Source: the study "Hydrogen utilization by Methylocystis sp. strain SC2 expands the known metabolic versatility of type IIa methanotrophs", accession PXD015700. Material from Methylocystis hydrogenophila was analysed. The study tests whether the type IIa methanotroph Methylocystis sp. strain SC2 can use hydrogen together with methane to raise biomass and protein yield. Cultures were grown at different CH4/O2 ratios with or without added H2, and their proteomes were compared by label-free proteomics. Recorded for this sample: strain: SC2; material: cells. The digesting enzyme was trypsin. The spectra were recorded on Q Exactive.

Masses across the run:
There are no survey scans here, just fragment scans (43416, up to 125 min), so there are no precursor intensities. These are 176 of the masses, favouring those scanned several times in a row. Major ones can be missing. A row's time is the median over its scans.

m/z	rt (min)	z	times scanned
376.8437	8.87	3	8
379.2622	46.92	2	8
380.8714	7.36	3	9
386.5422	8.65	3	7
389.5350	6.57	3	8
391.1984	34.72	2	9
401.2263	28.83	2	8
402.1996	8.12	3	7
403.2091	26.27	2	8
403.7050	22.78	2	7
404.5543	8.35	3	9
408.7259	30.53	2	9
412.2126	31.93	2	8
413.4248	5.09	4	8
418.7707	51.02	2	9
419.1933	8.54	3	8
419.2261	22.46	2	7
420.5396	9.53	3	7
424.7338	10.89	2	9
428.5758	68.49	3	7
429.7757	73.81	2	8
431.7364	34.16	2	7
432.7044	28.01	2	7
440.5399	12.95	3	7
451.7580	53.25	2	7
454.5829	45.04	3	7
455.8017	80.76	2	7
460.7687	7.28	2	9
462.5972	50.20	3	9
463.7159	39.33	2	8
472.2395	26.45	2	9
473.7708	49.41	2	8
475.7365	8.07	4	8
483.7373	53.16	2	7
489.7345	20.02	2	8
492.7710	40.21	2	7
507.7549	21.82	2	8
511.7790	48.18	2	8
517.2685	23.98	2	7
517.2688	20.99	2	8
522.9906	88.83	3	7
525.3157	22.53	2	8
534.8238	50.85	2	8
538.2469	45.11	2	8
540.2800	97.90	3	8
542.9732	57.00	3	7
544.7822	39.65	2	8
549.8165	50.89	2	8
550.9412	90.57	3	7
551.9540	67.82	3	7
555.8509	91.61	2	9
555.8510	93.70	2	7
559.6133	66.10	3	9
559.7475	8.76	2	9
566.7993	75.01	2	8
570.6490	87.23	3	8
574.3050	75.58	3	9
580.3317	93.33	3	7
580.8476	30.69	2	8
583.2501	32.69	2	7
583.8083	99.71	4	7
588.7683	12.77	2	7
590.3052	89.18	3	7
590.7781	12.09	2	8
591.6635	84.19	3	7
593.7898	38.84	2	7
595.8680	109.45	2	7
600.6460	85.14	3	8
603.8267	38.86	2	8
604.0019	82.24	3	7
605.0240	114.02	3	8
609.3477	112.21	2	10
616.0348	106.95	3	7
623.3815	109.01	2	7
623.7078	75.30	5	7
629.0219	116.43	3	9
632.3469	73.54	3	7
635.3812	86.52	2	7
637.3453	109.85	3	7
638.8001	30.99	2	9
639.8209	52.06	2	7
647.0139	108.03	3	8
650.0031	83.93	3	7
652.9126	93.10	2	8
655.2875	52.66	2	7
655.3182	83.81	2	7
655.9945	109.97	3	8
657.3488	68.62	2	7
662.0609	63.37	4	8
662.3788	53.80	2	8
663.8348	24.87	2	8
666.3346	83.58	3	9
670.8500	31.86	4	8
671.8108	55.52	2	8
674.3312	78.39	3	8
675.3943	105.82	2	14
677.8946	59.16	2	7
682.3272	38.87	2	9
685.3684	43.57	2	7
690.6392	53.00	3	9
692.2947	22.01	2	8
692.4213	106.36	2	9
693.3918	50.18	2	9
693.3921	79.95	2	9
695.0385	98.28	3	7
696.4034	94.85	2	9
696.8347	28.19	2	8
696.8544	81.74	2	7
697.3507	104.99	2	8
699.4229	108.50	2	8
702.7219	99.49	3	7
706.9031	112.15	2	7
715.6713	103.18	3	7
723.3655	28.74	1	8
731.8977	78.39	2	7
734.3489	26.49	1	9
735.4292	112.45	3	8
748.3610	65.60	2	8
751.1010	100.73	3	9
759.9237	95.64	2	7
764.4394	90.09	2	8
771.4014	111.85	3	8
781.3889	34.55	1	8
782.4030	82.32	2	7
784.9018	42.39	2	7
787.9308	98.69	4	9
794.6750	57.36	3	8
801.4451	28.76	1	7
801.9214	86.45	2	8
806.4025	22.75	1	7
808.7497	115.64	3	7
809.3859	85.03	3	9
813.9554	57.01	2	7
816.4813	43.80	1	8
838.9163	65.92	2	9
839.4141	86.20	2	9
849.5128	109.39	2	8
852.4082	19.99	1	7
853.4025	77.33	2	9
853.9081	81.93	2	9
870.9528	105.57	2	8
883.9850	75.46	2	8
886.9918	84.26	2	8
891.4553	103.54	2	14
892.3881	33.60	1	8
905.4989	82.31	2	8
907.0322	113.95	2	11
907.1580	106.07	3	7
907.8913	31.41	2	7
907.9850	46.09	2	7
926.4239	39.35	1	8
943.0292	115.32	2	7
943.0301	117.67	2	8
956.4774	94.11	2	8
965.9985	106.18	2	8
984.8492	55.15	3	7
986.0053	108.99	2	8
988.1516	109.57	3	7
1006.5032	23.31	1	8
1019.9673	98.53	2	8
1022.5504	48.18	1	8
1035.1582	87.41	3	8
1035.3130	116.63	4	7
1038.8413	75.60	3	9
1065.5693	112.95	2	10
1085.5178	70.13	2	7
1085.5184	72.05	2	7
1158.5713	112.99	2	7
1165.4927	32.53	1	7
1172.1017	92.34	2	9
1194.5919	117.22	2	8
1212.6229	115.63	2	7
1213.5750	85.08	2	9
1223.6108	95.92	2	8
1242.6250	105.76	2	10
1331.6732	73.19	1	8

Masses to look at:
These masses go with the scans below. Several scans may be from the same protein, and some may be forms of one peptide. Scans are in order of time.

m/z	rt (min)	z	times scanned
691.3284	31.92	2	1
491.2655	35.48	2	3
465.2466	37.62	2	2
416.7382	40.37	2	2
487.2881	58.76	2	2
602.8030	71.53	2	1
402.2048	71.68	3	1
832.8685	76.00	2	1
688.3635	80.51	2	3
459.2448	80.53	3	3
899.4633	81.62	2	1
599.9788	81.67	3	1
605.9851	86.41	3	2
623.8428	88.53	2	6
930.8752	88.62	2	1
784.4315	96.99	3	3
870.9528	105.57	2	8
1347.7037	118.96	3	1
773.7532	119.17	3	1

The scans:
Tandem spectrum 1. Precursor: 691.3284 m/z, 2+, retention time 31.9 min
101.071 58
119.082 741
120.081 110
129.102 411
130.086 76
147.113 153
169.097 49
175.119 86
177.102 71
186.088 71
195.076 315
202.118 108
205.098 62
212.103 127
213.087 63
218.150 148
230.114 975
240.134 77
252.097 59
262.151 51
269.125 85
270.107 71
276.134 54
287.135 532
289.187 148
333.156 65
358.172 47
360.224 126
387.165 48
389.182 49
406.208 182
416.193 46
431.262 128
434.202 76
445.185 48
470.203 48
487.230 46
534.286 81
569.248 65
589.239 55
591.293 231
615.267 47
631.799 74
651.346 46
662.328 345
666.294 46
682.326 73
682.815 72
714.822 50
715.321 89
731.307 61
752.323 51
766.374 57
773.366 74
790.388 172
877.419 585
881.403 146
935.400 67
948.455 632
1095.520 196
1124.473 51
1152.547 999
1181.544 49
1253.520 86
Putative peptide: TQGFASQAC[Carbamidomethyl]AAAAK (confident, 99%)
Fragment assignments: 147.11 (y1) | 218.15 (y2) | 289.19 (y3) | 360.22 (y4) | 431.26 (y5) | 591.29 (y6) | 662.33 (y7) | 790.39 (y8) | 877.42 (y9) | 948.46 (y10) | 1095.52 (y11) | 1152.55 (y12) | 230.11 (b2) | 287.14 (b3) | 434.20 (b4) | 129.10 (y1-H2O) | 130.09 (y1-NH3) | 631.80 (y13-H2O++) | 212.10 (b2-H2O) | 213.09 (b2-NH3) | 269.13 (b3-H2O) | 270.11 (b3-NH3) | 416.19 (b4-H2O) | 487.23 (b5-H2O) | 202.12 (a2) | 406.21 (a4) | 682.33 (precursor-H2O++) | 682.82 (precursor-NH3++) | 177.10 (GF-CO internal) | 186.09 (QG internal) | 205.10 (GF internal) | 276.13 (GFA internal) | 333.16 (QGF internal) | 358.17 (ASQA internal) | 101.07 (Imm-Q) | 120.08 (Imm-F)

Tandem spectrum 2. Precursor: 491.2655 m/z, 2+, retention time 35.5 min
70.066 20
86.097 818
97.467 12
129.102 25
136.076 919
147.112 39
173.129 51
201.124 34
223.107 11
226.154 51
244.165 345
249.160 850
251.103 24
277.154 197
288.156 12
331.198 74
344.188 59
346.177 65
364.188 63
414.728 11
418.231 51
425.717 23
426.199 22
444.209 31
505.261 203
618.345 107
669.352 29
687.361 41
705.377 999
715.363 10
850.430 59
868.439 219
Putative peptide: LYSISSSPK (confident, 99%)
Fragment assignments: 147.11 (y1) | 244.17 (y2) | 331.20 (y3) | 418.23 (y4) | 505.26 (y5) | 618.35 (y6) | 705.38 (y7) | 868.44 (y8) | 277.15 (b2) | 364.19 (b3) | 129.10 (y1-H2O) | 226.15 (y2-H2O) | 687.36 (y7-H2O) | 344.19 (y7-H2O++) | 850.43 (y8-H2O) | 425.72 (y8-H2O++) | 346.18 (b3-H2O) | 249.16 (a2) | 173.13 (SI-CO internal) | 201.12 (SI internal) | 223.11 (YS-CO internal) | 251.10 (YS internal) | 288.16 (SIS internal) | 70.07 (Imm-P) | 86.10 (Imm-L/I) | 136.08 (Imm-Y)

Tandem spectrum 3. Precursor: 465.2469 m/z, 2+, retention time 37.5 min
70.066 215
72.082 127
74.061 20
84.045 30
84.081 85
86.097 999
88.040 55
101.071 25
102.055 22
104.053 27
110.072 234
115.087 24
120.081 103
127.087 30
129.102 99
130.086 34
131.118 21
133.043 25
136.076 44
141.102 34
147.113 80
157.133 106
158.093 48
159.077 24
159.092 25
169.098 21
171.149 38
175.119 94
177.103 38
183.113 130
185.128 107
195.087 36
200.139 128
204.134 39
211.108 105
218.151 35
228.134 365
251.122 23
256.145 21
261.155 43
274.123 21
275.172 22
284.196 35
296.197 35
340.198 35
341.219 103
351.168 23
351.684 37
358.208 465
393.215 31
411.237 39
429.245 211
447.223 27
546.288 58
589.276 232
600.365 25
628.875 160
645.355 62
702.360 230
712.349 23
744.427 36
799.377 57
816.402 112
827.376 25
Putative peptide: LNLC[Carbamidomethyl]APGGK (confident, 99%)
Fragment assignments: 147.11 (y1) | 204.13 (y2) | 261.16 (y3) | 358.21 (y4) | 429.25 (y5) | 589.28 (y6) | 702.36 (y7) | 351.68 (y7++) | 816.40 (y8) | 228.13 (b2) | 341.22 (b3) | 129.10 (y1-H2O) | 130.09 (y1-NH3) | 340.20 (y4-H2O) | 799.38 (y8-NH3) | 211.11 (b2-NH3) | 200.14 (a2) | 141.10 (AP-CO internal) | 169.10 (AP internal) | 274.12 (LC[Carbamidomethyl] internal) | 70.07 (Imm-P) | 84.08 (Imm-K-NH3) | 86.10 (Imm-L/I) | 133.04 (Imm-C(cam))

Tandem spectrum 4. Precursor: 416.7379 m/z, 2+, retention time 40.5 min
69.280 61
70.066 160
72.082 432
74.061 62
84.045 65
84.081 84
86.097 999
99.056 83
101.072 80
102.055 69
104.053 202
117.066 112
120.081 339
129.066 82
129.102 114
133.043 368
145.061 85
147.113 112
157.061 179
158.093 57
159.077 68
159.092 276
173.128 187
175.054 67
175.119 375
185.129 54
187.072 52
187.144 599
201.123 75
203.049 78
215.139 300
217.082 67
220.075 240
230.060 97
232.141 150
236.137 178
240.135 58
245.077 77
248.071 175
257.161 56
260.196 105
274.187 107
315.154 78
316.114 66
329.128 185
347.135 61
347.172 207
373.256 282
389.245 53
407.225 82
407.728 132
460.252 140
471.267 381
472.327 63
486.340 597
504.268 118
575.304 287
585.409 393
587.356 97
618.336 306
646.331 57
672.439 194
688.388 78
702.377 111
Putative peptide: C[Carbamidomethyl]SVLVVR (confident, 99%)
Fragment assignments: 175.12 (y1) | 274.19 (y2) | 373.26 (y3) | 486.34 (y4) | 585.41 (y5) | 672.44 (y6) | 248.07 (b2) | 347.14 (b3) | 158.09 (y1-NH3) | 257.16 (y2-NH3) | 230.06 (b2-H2O) | 329.13 (b3-H2O) | 133.04 (a1) | 220.08 (a2) | 72.08 (Imm-V) | 86.10 (Imm-L/I)

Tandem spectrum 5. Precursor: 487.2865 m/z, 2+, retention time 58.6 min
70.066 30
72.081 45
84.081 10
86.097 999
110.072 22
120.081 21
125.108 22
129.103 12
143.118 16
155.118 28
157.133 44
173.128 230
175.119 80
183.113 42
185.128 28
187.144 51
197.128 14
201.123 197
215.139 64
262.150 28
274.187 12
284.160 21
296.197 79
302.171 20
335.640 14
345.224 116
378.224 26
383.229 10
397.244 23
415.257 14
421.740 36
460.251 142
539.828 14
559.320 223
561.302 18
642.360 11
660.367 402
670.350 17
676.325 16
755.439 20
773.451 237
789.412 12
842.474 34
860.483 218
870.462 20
Putative peptide: LSLTVDAVR (confident, 99%)
Fragment assignments: 175.12 (y1) | 274.19 (y2) | 345.22 (y3) | 460.25 (y4) | 559.32 (y5) | 660.37 (y6) | 773.45 (y7) | 860.48 (y8) | 201.12 (b2) | 415.26 (b4) | 642.36 (y6-H2O) | 755.44 (y7-H2O) | 378.22 (y7-H2O++) | 842.47 (y8-H2O) | 421.74 (y8-H2O++) | 183.11 (b2-H2O) | 296.20 (b3-H2O) | 397.24 (b4-H2O) | 173.13 (a2) | 187.14 (LT-CO internal) | 197.13 (LT-H2O internal) | 215.14 (LT internal) | 284.16 (SLT-H2O internal) | 302.17 (SLT internal) | 72.08 (Imm-V) | 86.10 (Imm-L/I)

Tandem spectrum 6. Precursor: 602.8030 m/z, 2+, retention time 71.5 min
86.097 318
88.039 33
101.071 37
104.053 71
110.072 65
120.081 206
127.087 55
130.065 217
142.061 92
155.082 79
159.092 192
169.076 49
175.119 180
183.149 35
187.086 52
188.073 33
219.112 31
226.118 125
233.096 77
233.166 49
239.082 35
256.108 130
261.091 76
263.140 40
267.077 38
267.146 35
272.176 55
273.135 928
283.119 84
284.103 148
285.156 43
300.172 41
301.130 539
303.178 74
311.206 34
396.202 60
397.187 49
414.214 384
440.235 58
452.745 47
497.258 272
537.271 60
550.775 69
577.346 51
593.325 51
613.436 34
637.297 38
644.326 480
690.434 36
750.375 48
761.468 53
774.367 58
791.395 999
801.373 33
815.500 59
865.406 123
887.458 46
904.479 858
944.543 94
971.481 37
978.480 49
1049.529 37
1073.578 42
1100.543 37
Putative peptide: NWLFFGHQR (confident, 99%)
Fragment assignments: 175.12 (y1) | 303.18 (y2) | 440.24 (y3) | 497.26 (y4) | 644.33 (y5) | 791.40 (y6) | 396.20 (y6++) | 904.48 (y7) | 452.75 (y7++) | 301.13 (b2) | 414.21 (b3) | 774.37 (y6-NH3) | 887.46 (y7-NH3) | 537.27 (y8-NH3++) | 283.12 (b2-H2O) | 284.10 (b2-NH3) | 397.19 (b3-NH3) | 273.14 (a2) | 272.18 (WL-CO internal) | 300.17 (WL internal) | 86.10 (Imm-L/I) | 101.07 (Imm-Q) | 110.07 (Imm-H) | 120.08 (Imm-F) | 159.09 (Imm-W)
Probable co-eluting peptide: GPAIDLGEFER [z=2] - 155.08 (b2) | 226.12 (b3) | 637.30 (y5) | 750.38 (y6) | 865.41 (y7) | 1049.53 (y9)

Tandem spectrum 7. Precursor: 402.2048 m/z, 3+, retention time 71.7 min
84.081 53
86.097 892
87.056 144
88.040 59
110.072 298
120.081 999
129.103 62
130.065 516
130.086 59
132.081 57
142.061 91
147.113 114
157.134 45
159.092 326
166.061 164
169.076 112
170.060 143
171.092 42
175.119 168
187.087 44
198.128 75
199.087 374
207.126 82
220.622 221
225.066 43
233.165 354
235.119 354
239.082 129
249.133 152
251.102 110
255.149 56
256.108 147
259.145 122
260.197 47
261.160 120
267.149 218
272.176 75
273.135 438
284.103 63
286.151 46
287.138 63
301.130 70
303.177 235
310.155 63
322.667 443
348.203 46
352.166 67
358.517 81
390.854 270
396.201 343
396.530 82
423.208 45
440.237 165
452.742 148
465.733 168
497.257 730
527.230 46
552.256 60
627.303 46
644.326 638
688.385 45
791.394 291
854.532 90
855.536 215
Same neutral mass as scan 6, in a different charge state and at about the same time. Shared peaks include that scan's y1, y2, y3, y4, y5, y6, y6++ and y7++.
Putative peptide: NWLFFGHQR (confident, 99%)
Fragment assignments: 175.12 (y1) | 303.18 (y2) | 440.24 (y3) | 220.62 (y3++) | 497.26 (y4) | 249.13 (y4++) | 644.33 (y5) | 322.67 (y5++) | 791.39 (y6) | 396.20 (y6++) | 452.74 (y7++) | 301.13 (b2) | 286.15 (y2-NH3) | 423.21 (y3-NH3) | 627.30 (y5-NH3) | 284.10 (b2-NH3) | 87.06 (a1) | 273.14 (a2) | 396.53 (precursor-NH3+++) | 233.17 (LF-CO internal) | 261.16 (LF internal) | 352.17 (FFG internal) | 86.10 (Imm-L/I) | 110.07 (Imm-H) | 120.08 (Imm-F) | 159.09 (Imm-W)

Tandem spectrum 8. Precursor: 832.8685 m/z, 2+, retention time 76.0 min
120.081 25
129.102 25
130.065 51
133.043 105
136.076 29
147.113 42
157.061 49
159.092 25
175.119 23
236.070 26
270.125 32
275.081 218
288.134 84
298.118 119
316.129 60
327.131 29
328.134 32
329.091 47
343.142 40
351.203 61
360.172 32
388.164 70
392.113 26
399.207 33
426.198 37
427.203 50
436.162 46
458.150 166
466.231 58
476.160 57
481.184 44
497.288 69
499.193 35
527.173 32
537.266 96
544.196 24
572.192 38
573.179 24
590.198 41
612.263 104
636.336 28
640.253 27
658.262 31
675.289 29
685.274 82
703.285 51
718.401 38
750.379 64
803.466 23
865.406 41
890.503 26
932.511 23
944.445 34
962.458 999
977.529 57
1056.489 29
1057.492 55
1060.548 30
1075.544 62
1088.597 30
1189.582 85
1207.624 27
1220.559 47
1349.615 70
Putative peptide: EWC[Carbamidomethyl]NIPDNVADGFK (confident, 99%)
Fragment assignments: 147.11 (y1) | 351.20 (y3) | 466.23 (y4) | 537.27 (y5) | 636.34 (y6) | 750.38 (y7) | 865.41 (y8) | 962.46 (y9) | 1075.54 (y10) | 1189.58 (y11) | 1349.62 (y12) | 316.13 (b2) | 476.16 (b3) | 590.20 (b4) | 703.29 (b5) | 129.10 (y1-H2O) | 944.45 (y9-H2O) | 298.12 (b2-H2O) | 458.15 (b3-H2O) | 572.19 (b4-H2O) | 573.18 (b4-NH3) | 685.27 (b5-H2O) | 288.13 (a2) | 675.29 (a5) | 275.08 (C[Carbamidomethyl]N internal) | 327.13 (PDN internal) | 388.16 (C[Carbamidomethyl]NI internal) | 426.20 (PDNV internal) | 612.26 (PDNVAD internal) | 120.08 (Imm-F) | 133.04 (Imm-C(cam)) | 159.09 (Imm-W)

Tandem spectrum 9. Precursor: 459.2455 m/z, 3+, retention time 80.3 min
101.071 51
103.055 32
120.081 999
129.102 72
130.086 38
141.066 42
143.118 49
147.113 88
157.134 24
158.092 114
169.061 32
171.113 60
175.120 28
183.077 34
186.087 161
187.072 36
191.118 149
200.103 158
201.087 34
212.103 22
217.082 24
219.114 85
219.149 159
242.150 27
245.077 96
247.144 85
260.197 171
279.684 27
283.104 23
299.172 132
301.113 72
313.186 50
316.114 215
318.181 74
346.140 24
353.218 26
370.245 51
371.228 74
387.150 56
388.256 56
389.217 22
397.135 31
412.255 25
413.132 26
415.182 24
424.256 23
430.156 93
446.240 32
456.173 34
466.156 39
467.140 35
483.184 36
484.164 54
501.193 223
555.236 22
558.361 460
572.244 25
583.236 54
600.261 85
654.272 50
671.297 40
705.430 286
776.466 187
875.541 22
Putative peptide: NADEAVAFVAQLK (confident, 99%)
Fragment assignments: 147.11 (y1) | 260.20 (y2) | 388.26 (y3) | 558.36 (y5) | 279.68 (y5++) | 705.43 (y6) | 353.22 (y6++) | 776.47 (y7) | 875.54 (y8) | 186.09 (b2) | 301.11 (b3) | 430.16 (b4) | 501.19 (b5) | 600.26 (b6) | 671.30 (b7) | 129.10 (y1-H2O) | 130.09 (y1-NH3) | 370.25 (y3-H2O) | 371.23 (y3-NH3) | 169.06 (b2-NH3) | 283.10 (b3-H2O) | 413.13 (b4-NH3) | 483.18 (b5-H2O) | 484.16 (b5-NH3) | 583.24 (b6-NH3) | 654.27 (b7-NH3) | 158.09 (a2) | 143.12 (AV-CO internal) | 171.11 (AV internal) | 183.08 (EA-H2O internal) | 187.07 (AD internal) | 191.12 (AF-CO internal) | 200.10 (AQ internal) | 201.09 (EA internal) | 217.08 (DE-CO internal) | 219.11 (AF internal) | 219.15 (FV-CO internal) | 242.15 (QL internal) | 245.08 (DE internal) | 247.14 (FV internal) | 299.17 (VAQ internal) | 313.19 (AQL internal) | 316.11 (ADE internal) | 318.18 (VAF internal) | 387.15 (ADEA internal) | 389.22 (AVAF internal) | 412.26 (VAQL internal) | 415.18 (DEAV internal) | 446.24 (FVAQ internal) | 101.07 (Imm-Q) | 120.08 (Imm-F)

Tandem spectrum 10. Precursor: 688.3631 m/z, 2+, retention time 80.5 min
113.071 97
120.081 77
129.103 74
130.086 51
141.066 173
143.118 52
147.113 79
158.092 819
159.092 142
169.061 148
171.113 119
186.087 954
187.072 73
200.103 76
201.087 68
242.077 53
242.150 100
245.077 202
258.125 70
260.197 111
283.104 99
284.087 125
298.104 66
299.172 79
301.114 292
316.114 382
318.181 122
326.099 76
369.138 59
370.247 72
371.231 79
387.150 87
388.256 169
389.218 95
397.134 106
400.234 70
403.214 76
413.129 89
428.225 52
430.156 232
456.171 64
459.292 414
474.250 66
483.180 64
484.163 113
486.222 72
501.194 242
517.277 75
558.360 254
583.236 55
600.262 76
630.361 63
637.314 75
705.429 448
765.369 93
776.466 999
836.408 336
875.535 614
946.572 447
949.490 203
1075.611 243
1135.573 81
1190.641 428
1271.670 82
Same neutral mass as scan 9, in a different charge state and at about the same time. Recurring here: scan 9's b6, y1, y2, y3, y5, y6, y7 and y8.
Putative peptide: NADEAVAFVAQLK (confident, 99%)
Fragment assignments: 147.11 (y1) | 260.20 (y2) | 388.26 (y3) | 459.29 (y4) | 558.36 (y5) | 705.43 (y6) | 776.47 (y7) | 875.54 (y8) | 946.57 (y9) | 1075.61 (y10) | 1190.64 (y11) | 186.09 (b2) | 301.11 (b3) | 430.16 (b4) | 501.19 (b5) | 600.26 (b6) | 129.10 (y1-H2O) | 130.09 (y1-NH3) | 370.25 (y3-H2O) | 371.23 (y3-NH3) | 169.06 (b2-NH3) | 283.10 (b3-H2O) | 284.09 (b3-NH3) | 413.13 (b4-NH3) | 483.18 (b5-H2O) | 484.16 (b5-NH3) | 583.24 (b6-NH3) | 158.09 (a2) | 143.12 (AV-CO internal) | 171.11 (AV internal) | 187.07 (AD internal) | 200.10 (AQ internal) | 201.09 (EA internal) | 242.15 (QL internal) | 245.08 (DE internal) | 298.10 (ADE-H2O internal) | 299.17 (VAQ internal) | 316.11 (ADE internal) | 318.18 (VAF internal) | 387.15 (ADEA internal) | 389.22 (AVAF internal) | 120.08 (Imm-F)

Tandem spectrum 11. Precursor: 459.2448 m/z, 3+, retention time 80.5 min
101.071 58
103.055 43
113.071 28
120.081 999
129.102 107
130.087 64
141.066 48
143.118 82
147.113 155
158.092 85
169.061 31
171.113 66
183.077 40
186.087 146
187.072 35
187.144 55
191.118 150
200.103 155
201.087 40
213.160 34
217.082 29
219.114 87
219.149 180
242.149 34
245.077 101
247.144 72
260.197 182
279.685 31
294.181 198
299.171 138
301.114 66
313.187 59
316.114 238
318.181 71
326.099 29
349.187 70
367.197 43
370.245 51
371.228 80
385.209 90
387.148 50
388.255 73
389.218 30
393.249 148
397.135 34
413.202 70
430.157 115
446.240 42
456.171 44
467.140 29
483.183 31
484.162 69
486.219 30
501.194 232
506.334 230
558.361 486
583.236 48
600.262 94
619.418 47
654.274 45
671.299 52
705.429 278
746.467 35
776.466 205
Same neutral mass as scan 10, at another charge and at about the same time. Shared peaks include scan 10's b5, b6, y1, y2, y3, y5, y6 and y7.
Putative peptide: NADEAVAFVAQLK (confident, 99%)
Fragment assignments: 147.11 (y1) | 260.20 (y2) | 388.26 (y3) | 558.36 (y5) | 279.69 (y5++) | 705.43 (y6) | 776.47 (y7) | 186.09 (b2) | 301.11 (b3) | 430.16 (b4) | 501.19 (b5) | 600.26 (b6) | 671.30 (b7) | 129.10 (y1-H2O) | 130.09 (y1-NH3) | 370.25 (y3-H2O) | 371.23 (y3-NH3) | 169.06 (b2-NH3) | 483.18 (b5-H2O) | 484.16 (b5-NH3) | 583.24 (b6-NH3) | 654.27 (b7-NH3) | 158.09 (a2) | 143.12 (AV-CO internal) | 171.11 (AV internal) | 183.08 (EA-H2O internal) | 187.07 (AD internal) | 191.12 (AF-CO internal) | 200.10 (AQ internal) | 201.09 (EA internal) | 217.08 (DE-CO internal) | 219.11 (AF internal) | 219.15 (FV-CO internal) | 242.15 (QL internal) | 245.08 (DE internal) | 247.14 (FV internal) | 299.17 (VAQ internal) | 313.19 (AQL internal) | 316.11 (ADE internal) | 318.18 (VAF internal) | 387.15 (ADEA internal) | 389.22 (AVAF internal) | 446.24 (FVAQ internal) | 101.07 (Imm-Q) | 120.08 (Imm-F)

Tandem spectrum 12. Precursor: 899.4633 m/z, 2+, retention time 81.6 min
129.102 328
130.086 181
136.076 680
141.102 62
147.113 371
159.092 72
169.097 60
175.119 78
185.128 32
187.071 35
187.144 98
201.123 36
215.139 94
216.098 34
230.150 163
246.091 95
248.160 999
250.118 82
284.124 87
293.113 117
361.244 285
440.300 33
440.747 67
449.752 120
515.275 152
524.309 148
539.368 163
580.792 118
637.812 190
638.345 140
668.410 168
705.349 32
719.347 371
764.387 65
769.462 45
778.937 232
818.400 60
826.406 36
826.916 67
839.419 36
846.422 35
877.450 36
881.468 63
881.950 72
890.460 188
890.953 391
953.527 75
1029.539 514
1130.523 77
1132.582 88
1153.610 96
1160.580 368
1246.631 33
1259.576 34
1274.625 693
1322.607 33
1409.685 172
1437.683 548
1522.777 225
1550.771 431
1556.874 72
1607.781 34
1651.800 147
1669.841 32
Putative peptide: RLVAVETEMMNYITK (confident, 99%)
Fragment assignments: 147.11 (y1) | 248.16 (y2) | 361.24 (y3) | 524.31 (y4) | 638.35 (y5) | 1130.52 (y9) | 1259.58 (y10) | 440.30 (b4) | 539.37 (b5) | 668.41 (b6) | 769.46 (b7) | 449.75 (b8++) | 1029.54 (b9) | 515.28 (b9++) | 1160.58 (b10) | 580.79 (b10++) | 1274.63 (b11) | 637.81 (b11++) | 1437.68 (b12) | 719.35 (b12++) | 1550.77 (b13) | 1651.80 (b14) | 826.41 (b14++) | 129.10 (y1-H2O) | 130.09 (y1-NH3) | 230.15 (y2-H2O) | 881.47 (b8-NH3) | 440.75 (b8-H2O++) | 1132.58 (a10) | 1246.63 (a11) | 1409.69 (a12) | 1522.78 (a13) | 890.46 (precursor-H2O++) | 890.95 (precursor-NH3++) | 187.14 (IT-CO internal) | 215.14 (IT internal) | 246.09 (MN internal) | 136.08 (Imm-Y)

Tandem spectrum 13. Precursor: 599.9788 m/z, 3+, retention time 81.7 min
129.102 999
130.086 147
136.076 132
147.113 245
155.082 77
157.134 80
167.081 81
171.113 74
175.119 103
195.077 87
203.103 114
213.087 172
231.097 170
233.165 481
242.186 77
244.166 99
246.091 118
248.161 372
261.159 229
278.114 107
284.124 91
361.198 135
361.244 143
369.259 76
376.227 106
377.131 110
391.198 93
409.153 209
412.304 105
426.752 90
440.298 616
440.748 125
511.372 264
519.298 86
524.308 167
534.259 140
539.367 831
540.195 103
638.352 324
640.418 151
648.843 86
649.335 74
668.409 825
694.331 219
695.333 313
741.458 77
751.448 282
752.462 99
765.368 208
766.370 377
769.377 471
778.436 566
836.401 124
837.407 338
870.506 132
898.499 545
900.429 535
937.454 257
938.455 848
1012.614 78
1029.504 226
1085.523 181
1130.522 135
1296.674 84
Same neutral mass as scan 12, at another charge and at about the same time. Shared peaks include scan 12's b5, b6, y1, y2, y3, y4, y5 and y9.
Putative peptide: RLVAVETEMMNYITK (confident, 99%)
Fragment assignments: 147.11 (y1) | 248.16 (y2) | 361.24 (y3) | 524.31 (y4) | 638.35 (y5) | 900.43 (y7) | 1130.52 (y9) | 369.26 (b3) | 440.30 (b4) | 539.37 (b5) | 668.41 (b6) | 898.50 (b8) | 129.10 (y1-H2O) | 130.09 (y1-NH3) | 751.45 (b7-H2O) | 376.23 (b7-H2O++) | 440.75 (b8-H2O++) | 412.30 (a4) | 511.37 (a5) | 640.42 (a6) | 870.51 (a8) | 171.11 (VA internal) | 203.10 (ET-CO internal) | 213.09 (ET-H2O internal) | 231.10 (ET internal) | 246.09 (MN internal) | 278.11 (NY internal) | 377.13 (MMN internal) | 391.20 (NYI internal) | 409.15 (MNY internal) | 540.20 (MMNY internal) | 136.08 (Imm-Y)
Probable co-eluting peptide: IFTAAGFEWR [z=2] - 175.12 (y1) | 261.16 (b2) | 361.20 (y2) | 694.33 (y5) | 765.37 (y6) | 836.40 (y7) | 937.45 (y8)

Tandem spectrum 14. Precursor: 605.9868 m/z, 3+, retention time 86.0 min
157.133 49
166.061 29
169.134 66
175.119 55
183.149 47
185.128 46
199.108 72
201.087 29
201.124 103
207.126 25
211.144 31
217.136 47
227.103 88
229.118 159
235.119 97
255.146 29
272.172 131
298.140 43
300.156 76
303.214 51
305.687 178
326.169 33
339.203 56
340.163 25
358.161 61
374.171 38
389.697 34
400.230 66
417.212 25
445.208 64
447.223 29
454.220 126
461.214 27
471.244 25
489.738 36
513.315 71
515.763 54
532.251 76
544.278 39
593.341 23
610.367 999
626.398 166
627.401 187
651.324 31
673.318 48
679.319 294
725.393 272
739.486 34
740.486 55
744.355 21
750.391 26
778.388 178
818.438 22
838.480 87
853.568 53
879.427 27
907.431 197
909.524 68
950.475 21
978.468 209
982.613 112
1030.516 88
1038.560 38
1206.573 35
Putative peptide: PHPEAFVEALDPLQPR (fairly confident, 90%)
Fragment assignments: 175.12 (y1) | 272.17 (y2) | 400.23 (y3) | 513.32 (y4) | 610.37 (y5) | 305.69 (y5++) | 725.39 (y6) | 838.48 (y7) | 909.52 (y8) | 1038.56 (y9) | 235.12 (b2) | 461.21 (b4) | 532.25 (b5) | 679.32 (b6) | 340.16 (b6++) | 778.39 (b7) | 389.70 (b7++) | 907.43 (b8) | 454.22 (b8++) | 978.47 (b9) | 489.74 (b9++) | 1206.57 (b11) | 255.15 (y2-NH3) | 593.34 (y5-NH3) | 207.13 (a2) | 651.32 (a6) | 750.39 (a7) | 950.48 (a9) | 157.13 (AL-CO internal) | 183.15 (PL-CO internal) | 185.13 (AL internal) | 199.11 (PE-CO internal) | 201.09 (EA internal) | 201.12 (VE-CO internal) | 211.14 (PL internal) | 227.10 (PE internal) | 229.12 (VE internal) | 298.14 (PEA internal) | 300.16 (VEA internal) | 326.17 (LDP internal) | 339.20 (PLQ internal) | 445.21 (PEAF internal) | 447.22 (EAFV internal) | 544.28 (PEAFV internal) | 673.32 (PEAFVE internal)

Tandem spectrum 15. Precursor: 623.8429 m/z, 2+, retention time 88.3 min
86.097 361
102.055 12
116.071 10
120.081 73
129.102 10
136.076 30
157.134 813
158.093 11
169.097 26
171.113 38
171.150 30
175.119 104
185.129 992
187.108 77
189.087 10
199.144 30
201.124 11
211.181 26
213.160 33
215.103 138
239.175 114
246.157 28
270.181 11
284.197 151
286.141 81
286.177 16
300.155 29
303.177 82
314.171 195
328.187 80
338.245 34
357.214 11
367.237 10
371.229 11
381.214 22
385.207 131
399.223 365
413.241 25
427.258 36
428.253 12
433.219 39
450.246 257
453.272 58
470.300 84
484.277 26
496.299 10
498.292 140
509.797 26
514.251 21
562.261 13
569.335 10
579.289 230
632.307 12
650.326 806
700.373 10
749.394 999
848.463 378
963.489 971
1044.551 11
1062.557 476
Putative peptide: ALVDVVAEFGAR (confident, 99%)
Fragment assignments: 175.12 (y1) | 246.16 (y2) | 303.18 (y3) | 450.25 (y4) | 579.29 (y5) | 650.33 (y6) | 749.39 (y7) | 848.46 (y8) | 963.49 (y9) | 1062.56 (y10) | 185.13 (b2) | 284.20 (b3) | 399.22 (b4) | 498.29 (b5) | 158.09 (y1-NH3) | 433.22 (y4-NH3) | 562.26 (y5-NH3) | 1044.55 (y10-H2O) | 381.21 (b4-H2O) | 157.13 (a2) | 371.23 (a4) | 470.30 (a5) | 171.11 (VA internal) | 171.15 (VV-CO internal) | 187.11 (VD-CO internal) | 199.14 (VV internal) | 213.16 (LV internal) | 215.10 (VD internal) | 270.18 (VVA internal) | 300.16 (VAE internal) | 314.17 (VDV internal) | 328.19 (LVD internal) | 385.21 (DVVA internal) | 413.24 (VDVV internal) | 427.26 (LVDV internal) | 86.10 (Imm-L/I) | 102.06 (Imm-E) | 120.08 (Imm-F)

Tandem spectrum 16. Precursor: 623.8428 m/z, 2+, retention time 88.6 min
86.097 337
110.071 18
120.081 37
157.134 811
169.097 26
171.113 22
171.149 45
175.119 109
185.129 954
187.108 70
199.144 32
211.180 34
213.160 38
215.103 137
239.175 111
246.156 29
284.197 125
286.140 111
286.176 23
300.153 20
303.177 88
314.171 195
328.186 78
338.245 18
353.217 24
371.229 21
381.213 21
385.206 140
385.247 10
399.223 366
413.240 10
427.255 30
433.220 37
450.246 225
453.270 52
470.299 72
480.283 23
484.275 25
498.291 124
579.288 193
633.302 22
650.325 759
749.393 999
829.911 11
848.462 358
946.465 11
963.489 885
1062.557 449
Same precursor as scan 15 and at about the same time. Shared peaks include scan 15's y3, y4, y5, y6, y7, y8, y9 and y10.
Putative peptide: ALVDVVAEFGAR (confident, 99%)
Fragment assignments: 175.12 (y1) | 246.16 (y2) | 303.18 (y3) | 450.25 (y4) | 579.29 (y5) | 650.33 (y6) | 749.39 (y7) | 848.46 (y8) | 963.49 (y9) | 1062.56 (y10) | 185.13 (b2) | 284.20 (b3) | 399.22 (b4) | 498.29 (b5) | 433.22 (y4-NH3) | 633.30 (y6-NH3) | 946.47 (y9-NH3) | 381.21 (b4-H2O) | 480.28 (b5-H2O) | 157.13 (a2) | 371.23 (a4) | 470.30 (a5) | 171.11 (VA internal) | 171.15 (VV-CO internal) | 187.11 (VD-CO internal) | 199.14 (VV internal) | 213.16 (LV internal) | 215.10 (VD internal) | 300.15 (VAE internal) | 314.17 (VDV internal) | 328.19 (LVD internal) | 385.21 (DVVA internal) | 413.24 (VDVV internal) | 427.26 (LVDV internal) | 86.10 (Imm-L/I) | 120.08 (Imm-F)

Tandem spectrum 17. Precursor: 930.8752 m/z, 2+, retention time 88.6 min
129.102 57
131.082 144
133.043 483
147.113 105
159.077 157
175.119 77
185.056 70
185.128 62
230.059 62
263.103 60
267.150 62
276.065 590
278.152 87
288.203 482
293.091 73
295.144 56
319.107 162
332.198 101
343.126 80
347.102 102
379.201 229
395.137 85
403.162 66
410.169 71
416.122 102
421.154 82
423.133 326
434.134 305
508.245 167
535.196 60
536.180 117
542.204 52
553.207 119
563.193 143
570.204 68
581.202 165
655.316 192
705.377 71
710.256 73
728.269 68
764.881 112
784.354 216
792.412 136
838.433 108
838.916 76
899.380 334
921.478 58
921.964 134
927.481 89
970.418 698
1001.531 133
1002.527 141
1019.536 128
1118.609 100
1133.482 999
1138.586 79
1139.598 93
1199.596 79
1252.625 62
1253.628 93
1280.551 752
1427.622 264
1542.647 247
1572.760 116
Putative peptide: SAC[Carbamidomethyl]DFFYADEFETMK (confident, 99%)
Fragment assignments: 147.11 (y1) | 278.15 (y2) | 379.20 (y3) | 508.25 (y4) | 655.32 (y5) | 784.35 (y6) | 899.38 (y7) | 970.42 (y8) | 1133.48 (y9) | 1280.55 (y10) | 1427.62 (y11) | 1542.65 (y12) | 159.08 (b2) | 319.11 (b3) | 434.13 (b4) | 581.20 (b5) | 728.27 (b6) | 129.10 (y1-H2O) | 416.12 (b4-H2O) | 563.19 (b5-H2O) | 710.26 (b6-H2O) | 131.08 (a2) | 553.21 (a5) | 263.10 (DF internal) | 267.15 (FF-CO internal) | 276.07 (C[Carbamidomethyl]D internal) | 295.14 (FF internal) | 347.10 (AC[Carbamidomethyl]D internal) | 410.17 (DFF internal) | 423.13 (C[Carbamidomethyl]DF internal) | 570.20 (C[Carbamidomethyl]DFF internal) | 133.04 (Imm-C(cam))
Probable co-eluting peptide: ALFFQNHGDAELLDLR [z=2] - 175.12 (y1) | 185.13 (b2) | 288.20 (y2) | 332.20 (b3) | 1001.53 (y9) | 1138.59 (y10) | 1252.63 (y11)

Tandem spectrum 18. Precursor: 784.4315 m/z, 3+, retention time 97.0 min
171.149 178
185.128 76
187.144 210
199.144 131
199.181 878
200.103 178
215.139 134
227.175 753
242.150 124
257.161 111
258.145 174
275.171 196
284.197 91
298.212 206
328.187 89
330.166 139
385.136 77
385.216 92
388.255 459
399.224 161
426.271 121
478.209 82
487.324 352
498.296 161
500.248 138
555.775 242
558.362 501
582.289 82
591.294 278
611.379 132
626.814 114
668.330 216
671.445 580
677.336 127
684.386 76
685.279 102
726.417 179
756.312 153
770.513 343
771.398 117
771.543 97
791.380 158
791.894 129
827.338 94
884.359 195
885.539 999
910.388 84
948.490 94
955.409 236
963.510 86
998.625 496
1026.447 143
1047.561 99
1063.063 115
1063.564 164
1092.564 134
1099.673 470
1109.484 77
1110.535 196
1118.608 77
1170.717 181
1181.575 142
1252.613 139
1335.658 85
Putative peptide: LLAQGKDPDGDAATLDVLAVLQK (confident, 99%)
Fragment assignments: 275.17 (y2) | 388.26 (y3) | 487.32 (y4) | 558.36 (y5) | 671.45 (y6) | 770.51 (y7) | 885.54 (y8) | 998.63 (y9) | 1099.67 (y10) | 1170.72 (y11) | 963.51 (y19++) | 1063.06 (y21++) | 227.18 (b2) | 298.21 (b3) | 426.27 (b4) | 726.42 (b7) | 1110.54 (b11) | 555.78 (b11++) | 1181.58 (b12) | 591.29 (b12++) | 1252.61 (b13) | 626.81 (b13++) | 677.34 (b14++) | 257.16 (y2-H2O) | 258.15 (y2-NH3) | 582.29 (b12-H2O++) | 1335.66 (b14-H2O) | 668.33 (b14-H2O++) | 199.18 (a2) | 185.13 (LA internal) | 187.14 (TL-CO internal) | 200.10 (AQ internal) | 215.14 (TL internal) | 242.15 (LQ internal) | 284.20 (VLA internal) | 328.19 (LDV internal) | 330.17 (TLD internal) | 385.14 (DPDG internal) | 385.22 (AQGK internal) | 399.22 (DVLA internal) | 1063.56 (y21++ 13C)

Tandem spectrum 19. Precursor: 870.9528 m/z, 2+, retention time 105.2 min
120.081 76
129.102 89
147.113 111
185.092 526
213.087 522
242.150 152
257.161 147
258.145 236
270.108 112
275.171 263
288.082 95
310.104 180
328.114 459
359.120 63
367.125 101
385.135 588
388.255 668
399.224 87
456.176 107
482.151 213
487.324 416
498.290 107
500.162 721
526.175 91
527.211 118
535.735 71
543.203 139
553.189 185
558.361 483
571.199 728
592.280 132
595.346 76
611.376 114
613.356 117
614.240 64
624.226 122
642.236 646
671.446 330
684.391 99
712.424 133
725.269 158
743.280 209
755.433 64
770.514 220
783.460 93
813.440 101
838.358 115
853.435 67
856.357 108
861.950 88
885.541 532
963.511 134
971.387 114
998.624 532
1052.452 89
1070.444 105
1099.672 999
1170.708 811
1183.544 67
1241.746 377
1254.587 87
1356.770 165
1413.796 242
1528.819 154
Against scan 18, the neutral mass is about 610.38 Da lighter. Shared peaks include scan 18's y4, y5, y6, y7, y8, y9, y10 and y11. Shifted by that mass: scan 18's b11 to 500.16 (b5 here), b12 to 571.20 (b6 here), b13 to 642.24 (b7 here).
Putative peptide: DPDGDAATLDVLAVLQK (confident, 99%)
Fragment assignments: 147.11 (y1) | 275.17 (y2) | 388.26 (y3) | 487.32 (y4) | 558.36 (y5) | 671.45 (y6) | 770.51 (y7) | 885.54 (y8) | 998.62 (y9) | 1099.67 (y10) | 1170.71 (y11) | 1241.75 (y12) | 1356.77 (y13) | 1413.80 (y14) | 1528.82 (y15) | 813.44 (y16++) | 213.09 (b2) | 328.11 (b3) | 385.14 (b4) | 500.16 (b5) | 571.20 (b6) | 642.24 (b7) | 743.28 (b8) | 971.39 (b10) | 1183.54 (b12) | 1254.59 (b13) | 129.10 (y1-H2O) | 257.16 (y2-H2O) | 258.15 (y2-NH3) | 310.10 (b3-H2O) | 367.13 (b4-H2O) | 482.15 (b5-H2O) | 553.19 (b6-H2O) | 624.23 (b7-H2O) | 725.27 (b8-H2O) | 838.36 (b9-H2O) | 1052.45 (b11-H2O) | 185.09 (a2) | 543.20 (a6) | 614.24 (a7) | 861.95 (precursor-H2O++) | 242.15 (LQ internal) | 270.11 (PDG internal) | 288.08 (DGD internal) | 359.12 (DGDA internal) | 399.22 (DVLA internal) | 456.18 (PDGDA internal) | 527.21 (PDGDAA internal)

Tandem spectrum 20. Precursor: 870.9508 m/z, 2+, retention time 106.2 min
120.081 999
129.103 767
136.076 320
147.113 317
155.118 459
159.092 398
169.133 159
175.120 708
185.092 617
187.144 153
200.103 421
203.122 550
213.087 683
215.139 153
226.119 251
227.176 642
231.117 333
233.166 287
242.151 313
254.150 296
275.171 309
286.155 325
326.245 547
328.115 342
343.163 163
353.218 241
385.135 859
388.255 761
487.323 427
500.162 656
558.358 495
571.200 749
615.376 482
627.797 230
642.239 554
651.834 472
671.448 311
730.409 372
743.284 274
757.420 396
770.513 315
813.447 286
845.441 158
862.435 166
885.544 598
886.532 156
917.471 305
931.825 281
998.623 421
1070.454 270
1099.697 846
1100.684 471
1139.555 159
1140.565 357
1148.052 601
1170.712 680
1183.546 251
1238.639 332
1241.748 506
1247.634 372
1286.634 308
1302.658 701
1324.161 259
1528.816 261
The same precursor as scan 19. Shared peaks include that scan's y6, y7, y8, y9, y11, y12, y15 and y16++.
Putative peptide: DPDGDAATLDVLAVLQK (confident, 99%)
Fragment assignments: 147.11 (y1) | 275.17 (y2) | 388.26 (y3) | 487.32 (y4) | 558.36 (y5) | 671.45 (y6) | 770.51 (y7) | 885.54 (y8) | 998.62 (y9) | 1170.71 (y11) | 1241.75 (y12) | 1528.82 (y15) | 813.45 (y16++) | 213.09 (b2) | 328.12 (b3) | 385.14 (b4) | 500.16 (b5) | 571.20 (b6) | 642.24 (b7) | 743.28 (b8) | 1070.45 (b11) | 1183.55 (b12) | 129.10 (y1-H2O) | 185.09 (a2) | 862.44 (precursor-NH3++) | 187.14 (TL-CO internal) | 215.14 (TL internal) | 242.15 (LQ internal)

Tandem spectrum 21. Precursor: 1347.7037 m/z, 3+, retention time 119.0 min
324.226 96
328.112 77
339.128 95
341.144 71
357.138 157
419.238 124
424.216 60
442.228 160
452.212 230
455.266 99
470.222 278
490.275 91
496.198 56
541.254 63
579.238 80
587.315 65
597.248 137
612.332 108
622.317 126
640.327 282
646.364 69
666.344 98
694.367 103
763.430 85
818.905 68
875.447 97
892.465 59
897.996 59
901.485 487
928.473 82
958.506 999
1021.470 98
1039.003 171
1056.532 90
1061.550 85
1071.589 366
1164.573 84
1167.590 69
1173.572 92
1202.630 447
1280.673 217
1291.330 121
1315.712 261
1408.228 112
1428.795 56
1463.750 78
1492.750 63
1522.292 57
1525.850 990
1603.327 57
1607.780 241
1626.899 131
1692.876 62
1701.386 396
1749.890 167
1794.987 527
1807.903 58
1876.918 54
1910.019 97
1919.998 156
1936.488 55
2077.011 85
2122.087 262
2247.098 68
Putative peptide: unassigned

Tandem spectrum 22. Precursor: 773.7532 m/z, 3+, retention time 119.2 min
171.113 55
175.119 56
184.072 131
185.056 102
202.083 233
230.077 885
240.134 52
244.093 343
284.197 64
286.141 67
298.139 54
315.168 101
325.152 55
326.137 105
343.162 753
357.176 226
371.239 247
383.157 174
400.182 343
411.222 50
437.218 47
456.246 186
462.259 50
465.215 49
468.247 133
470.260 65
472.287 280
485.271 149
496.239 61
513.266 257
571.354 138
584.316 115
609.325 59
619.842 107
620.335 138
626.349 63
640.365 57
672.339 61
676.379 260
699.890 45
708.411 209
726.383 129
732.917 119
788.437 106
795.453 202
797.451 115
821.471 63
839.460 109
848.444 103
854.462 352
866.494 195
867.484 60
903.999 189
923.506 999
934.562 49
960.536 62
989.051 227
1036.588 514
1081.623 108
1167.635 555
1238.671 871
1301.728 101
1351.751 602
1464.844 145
Putative peptide: NDLGLVDQIIAMLGASHVTPVR (confident, 99%)
Fragment assignments: 175.12 (y1) | 371.24 (y3) | 472.29 (y4) | 571.35 (y5) | 708.41 (y6) | 795.45 (y7) | 866.49 (y8) | 923.51 (y9) | 462.26 (y9++) | 1036.59 (y10) | 1167.64 (y11) | 584.32 (y11++) | 1238.67 (y12) | 619.84 (y12++) | 1351.75 (y13) | 676.38 (y13++) | 1464.84 (y14) | 732.92 (y14++) | 854.46 (y16++) | 904.00 (y17++) | 960.54 (y18++) | 989.05 (y19++) | 230.08 (b2) | 343.16 (b3) | 400.18 (b4) | 513.27 (b5) | 788.44 (y15-NH3++) | 325.15 (b3-H2O) | 326.14 (b3-NH3) | 383.16 (b4-NH3) | 496.24 (b5-NH3) | 202.08 (a2) | 315.17 (a3) | 485.27 (a5) | 171.11 (LG internal) | 244.09 (DQ internal) | 284.20 (LGL internal) | 286.14 (DLG internal) | 357.18 (DQI internal) | 456.25 (LVDQ internal) | 470.26 (DQII internal)

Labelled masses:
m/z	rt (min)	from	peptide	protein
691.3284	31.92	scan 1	TQGFASQAC[Carbamidomethyl]AAAAK	Uncharacterized protein (A0A3G8MBM9)
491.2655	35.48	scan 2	LYSISSSPK	Sulfite reductase subunit alpha (A0ABX6EI14)
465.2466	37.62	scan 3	LNLC[Carbamidomethyl]APGGK	Sulfite reductase subunit alpha (A0ABX6EI14)
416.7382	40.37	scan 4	C[Carbamidomethyl]SVLVVR	Universal stress protein (A0ABX6EDD0)
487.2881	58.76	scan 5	LSLTVDAVR	Sulfite reductase subunit alpha (A0ABX6EI14)
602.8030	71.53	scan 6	NWLFFGHQR	Sulfite reductase subunit alpha (A0ABX6EI14)
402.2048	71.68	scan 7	NWLFFGHQR	Sulfite reductase subunit alpha (A0ABX6EI14)
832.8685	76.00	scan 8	EWC[Carbamidomethyl]NIPDNVADGFK	Uncharacterized protein (A0A3G8MBM9)
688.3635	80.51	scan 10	NADEAVAFVAQLK	Sulfite reductase subunit alpha (A0ABX6EI14)
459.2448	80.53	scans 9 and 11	NADEAVAFVAQLK	Sulfite reductase subunit alpha (A0ABX6EI14)
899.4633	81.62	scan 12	RLVAVETEMMNYITK	Uncharacterized protein (A0A3G8MBM9)
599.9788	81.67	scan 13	RLVAVETEMMNYITK	Uncharacterized protein (A0A3G8MBM9)
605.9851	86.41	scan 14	PHPEAFVEALDPLQPR	a variant or close relative of Sulfite reductase subunit alpha (A0ABX6EI14)
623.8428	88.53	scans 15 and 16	ALVDVVAEFGAR	Sulfite reductase subunit alpha (A0ABX6EI14)
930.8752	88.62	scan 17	SAC[Carbamidomethyl]DFFYADEFETMK	a variant or close relative of Sulfite reductase subunit alpha (A0ABX6EI14)
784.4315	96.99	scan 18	LLAQGKDPDGDAATLDVLAVLQK	Sulfite reductase subunit alpha (A0ABX6EI14)
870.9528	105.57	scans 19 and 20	DPDGDAATLDVLAVLQK	Sulfite reductase subunit alpha (A0ABX6EI14)
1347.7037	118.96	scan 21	no label	-
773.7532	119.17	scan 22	NDLGLVDQIIAMLGASHVTPVR	Sulfite reductase subunit alpha (A0ABX6EI14)

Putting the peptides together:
- Scans 1, 8, 12 and 13: 3 peptides of Uncharacterized protein (EHO51_09220, A0A3G8MBM9, Methylocystis rosea). These scans cover residues 72-86, 89-102 and 108-121 of its 148 residues.
- Scans 2, 3, 5, 6, 7, 9, 10, 11, 14, 15, 16, 17, 18, 19, 20 and 22: 11 peptides of Sulfite reductase subunit alpha (F7D13_10500, A0ABX6EI14, Methylocystis rosea) or of its close relatives.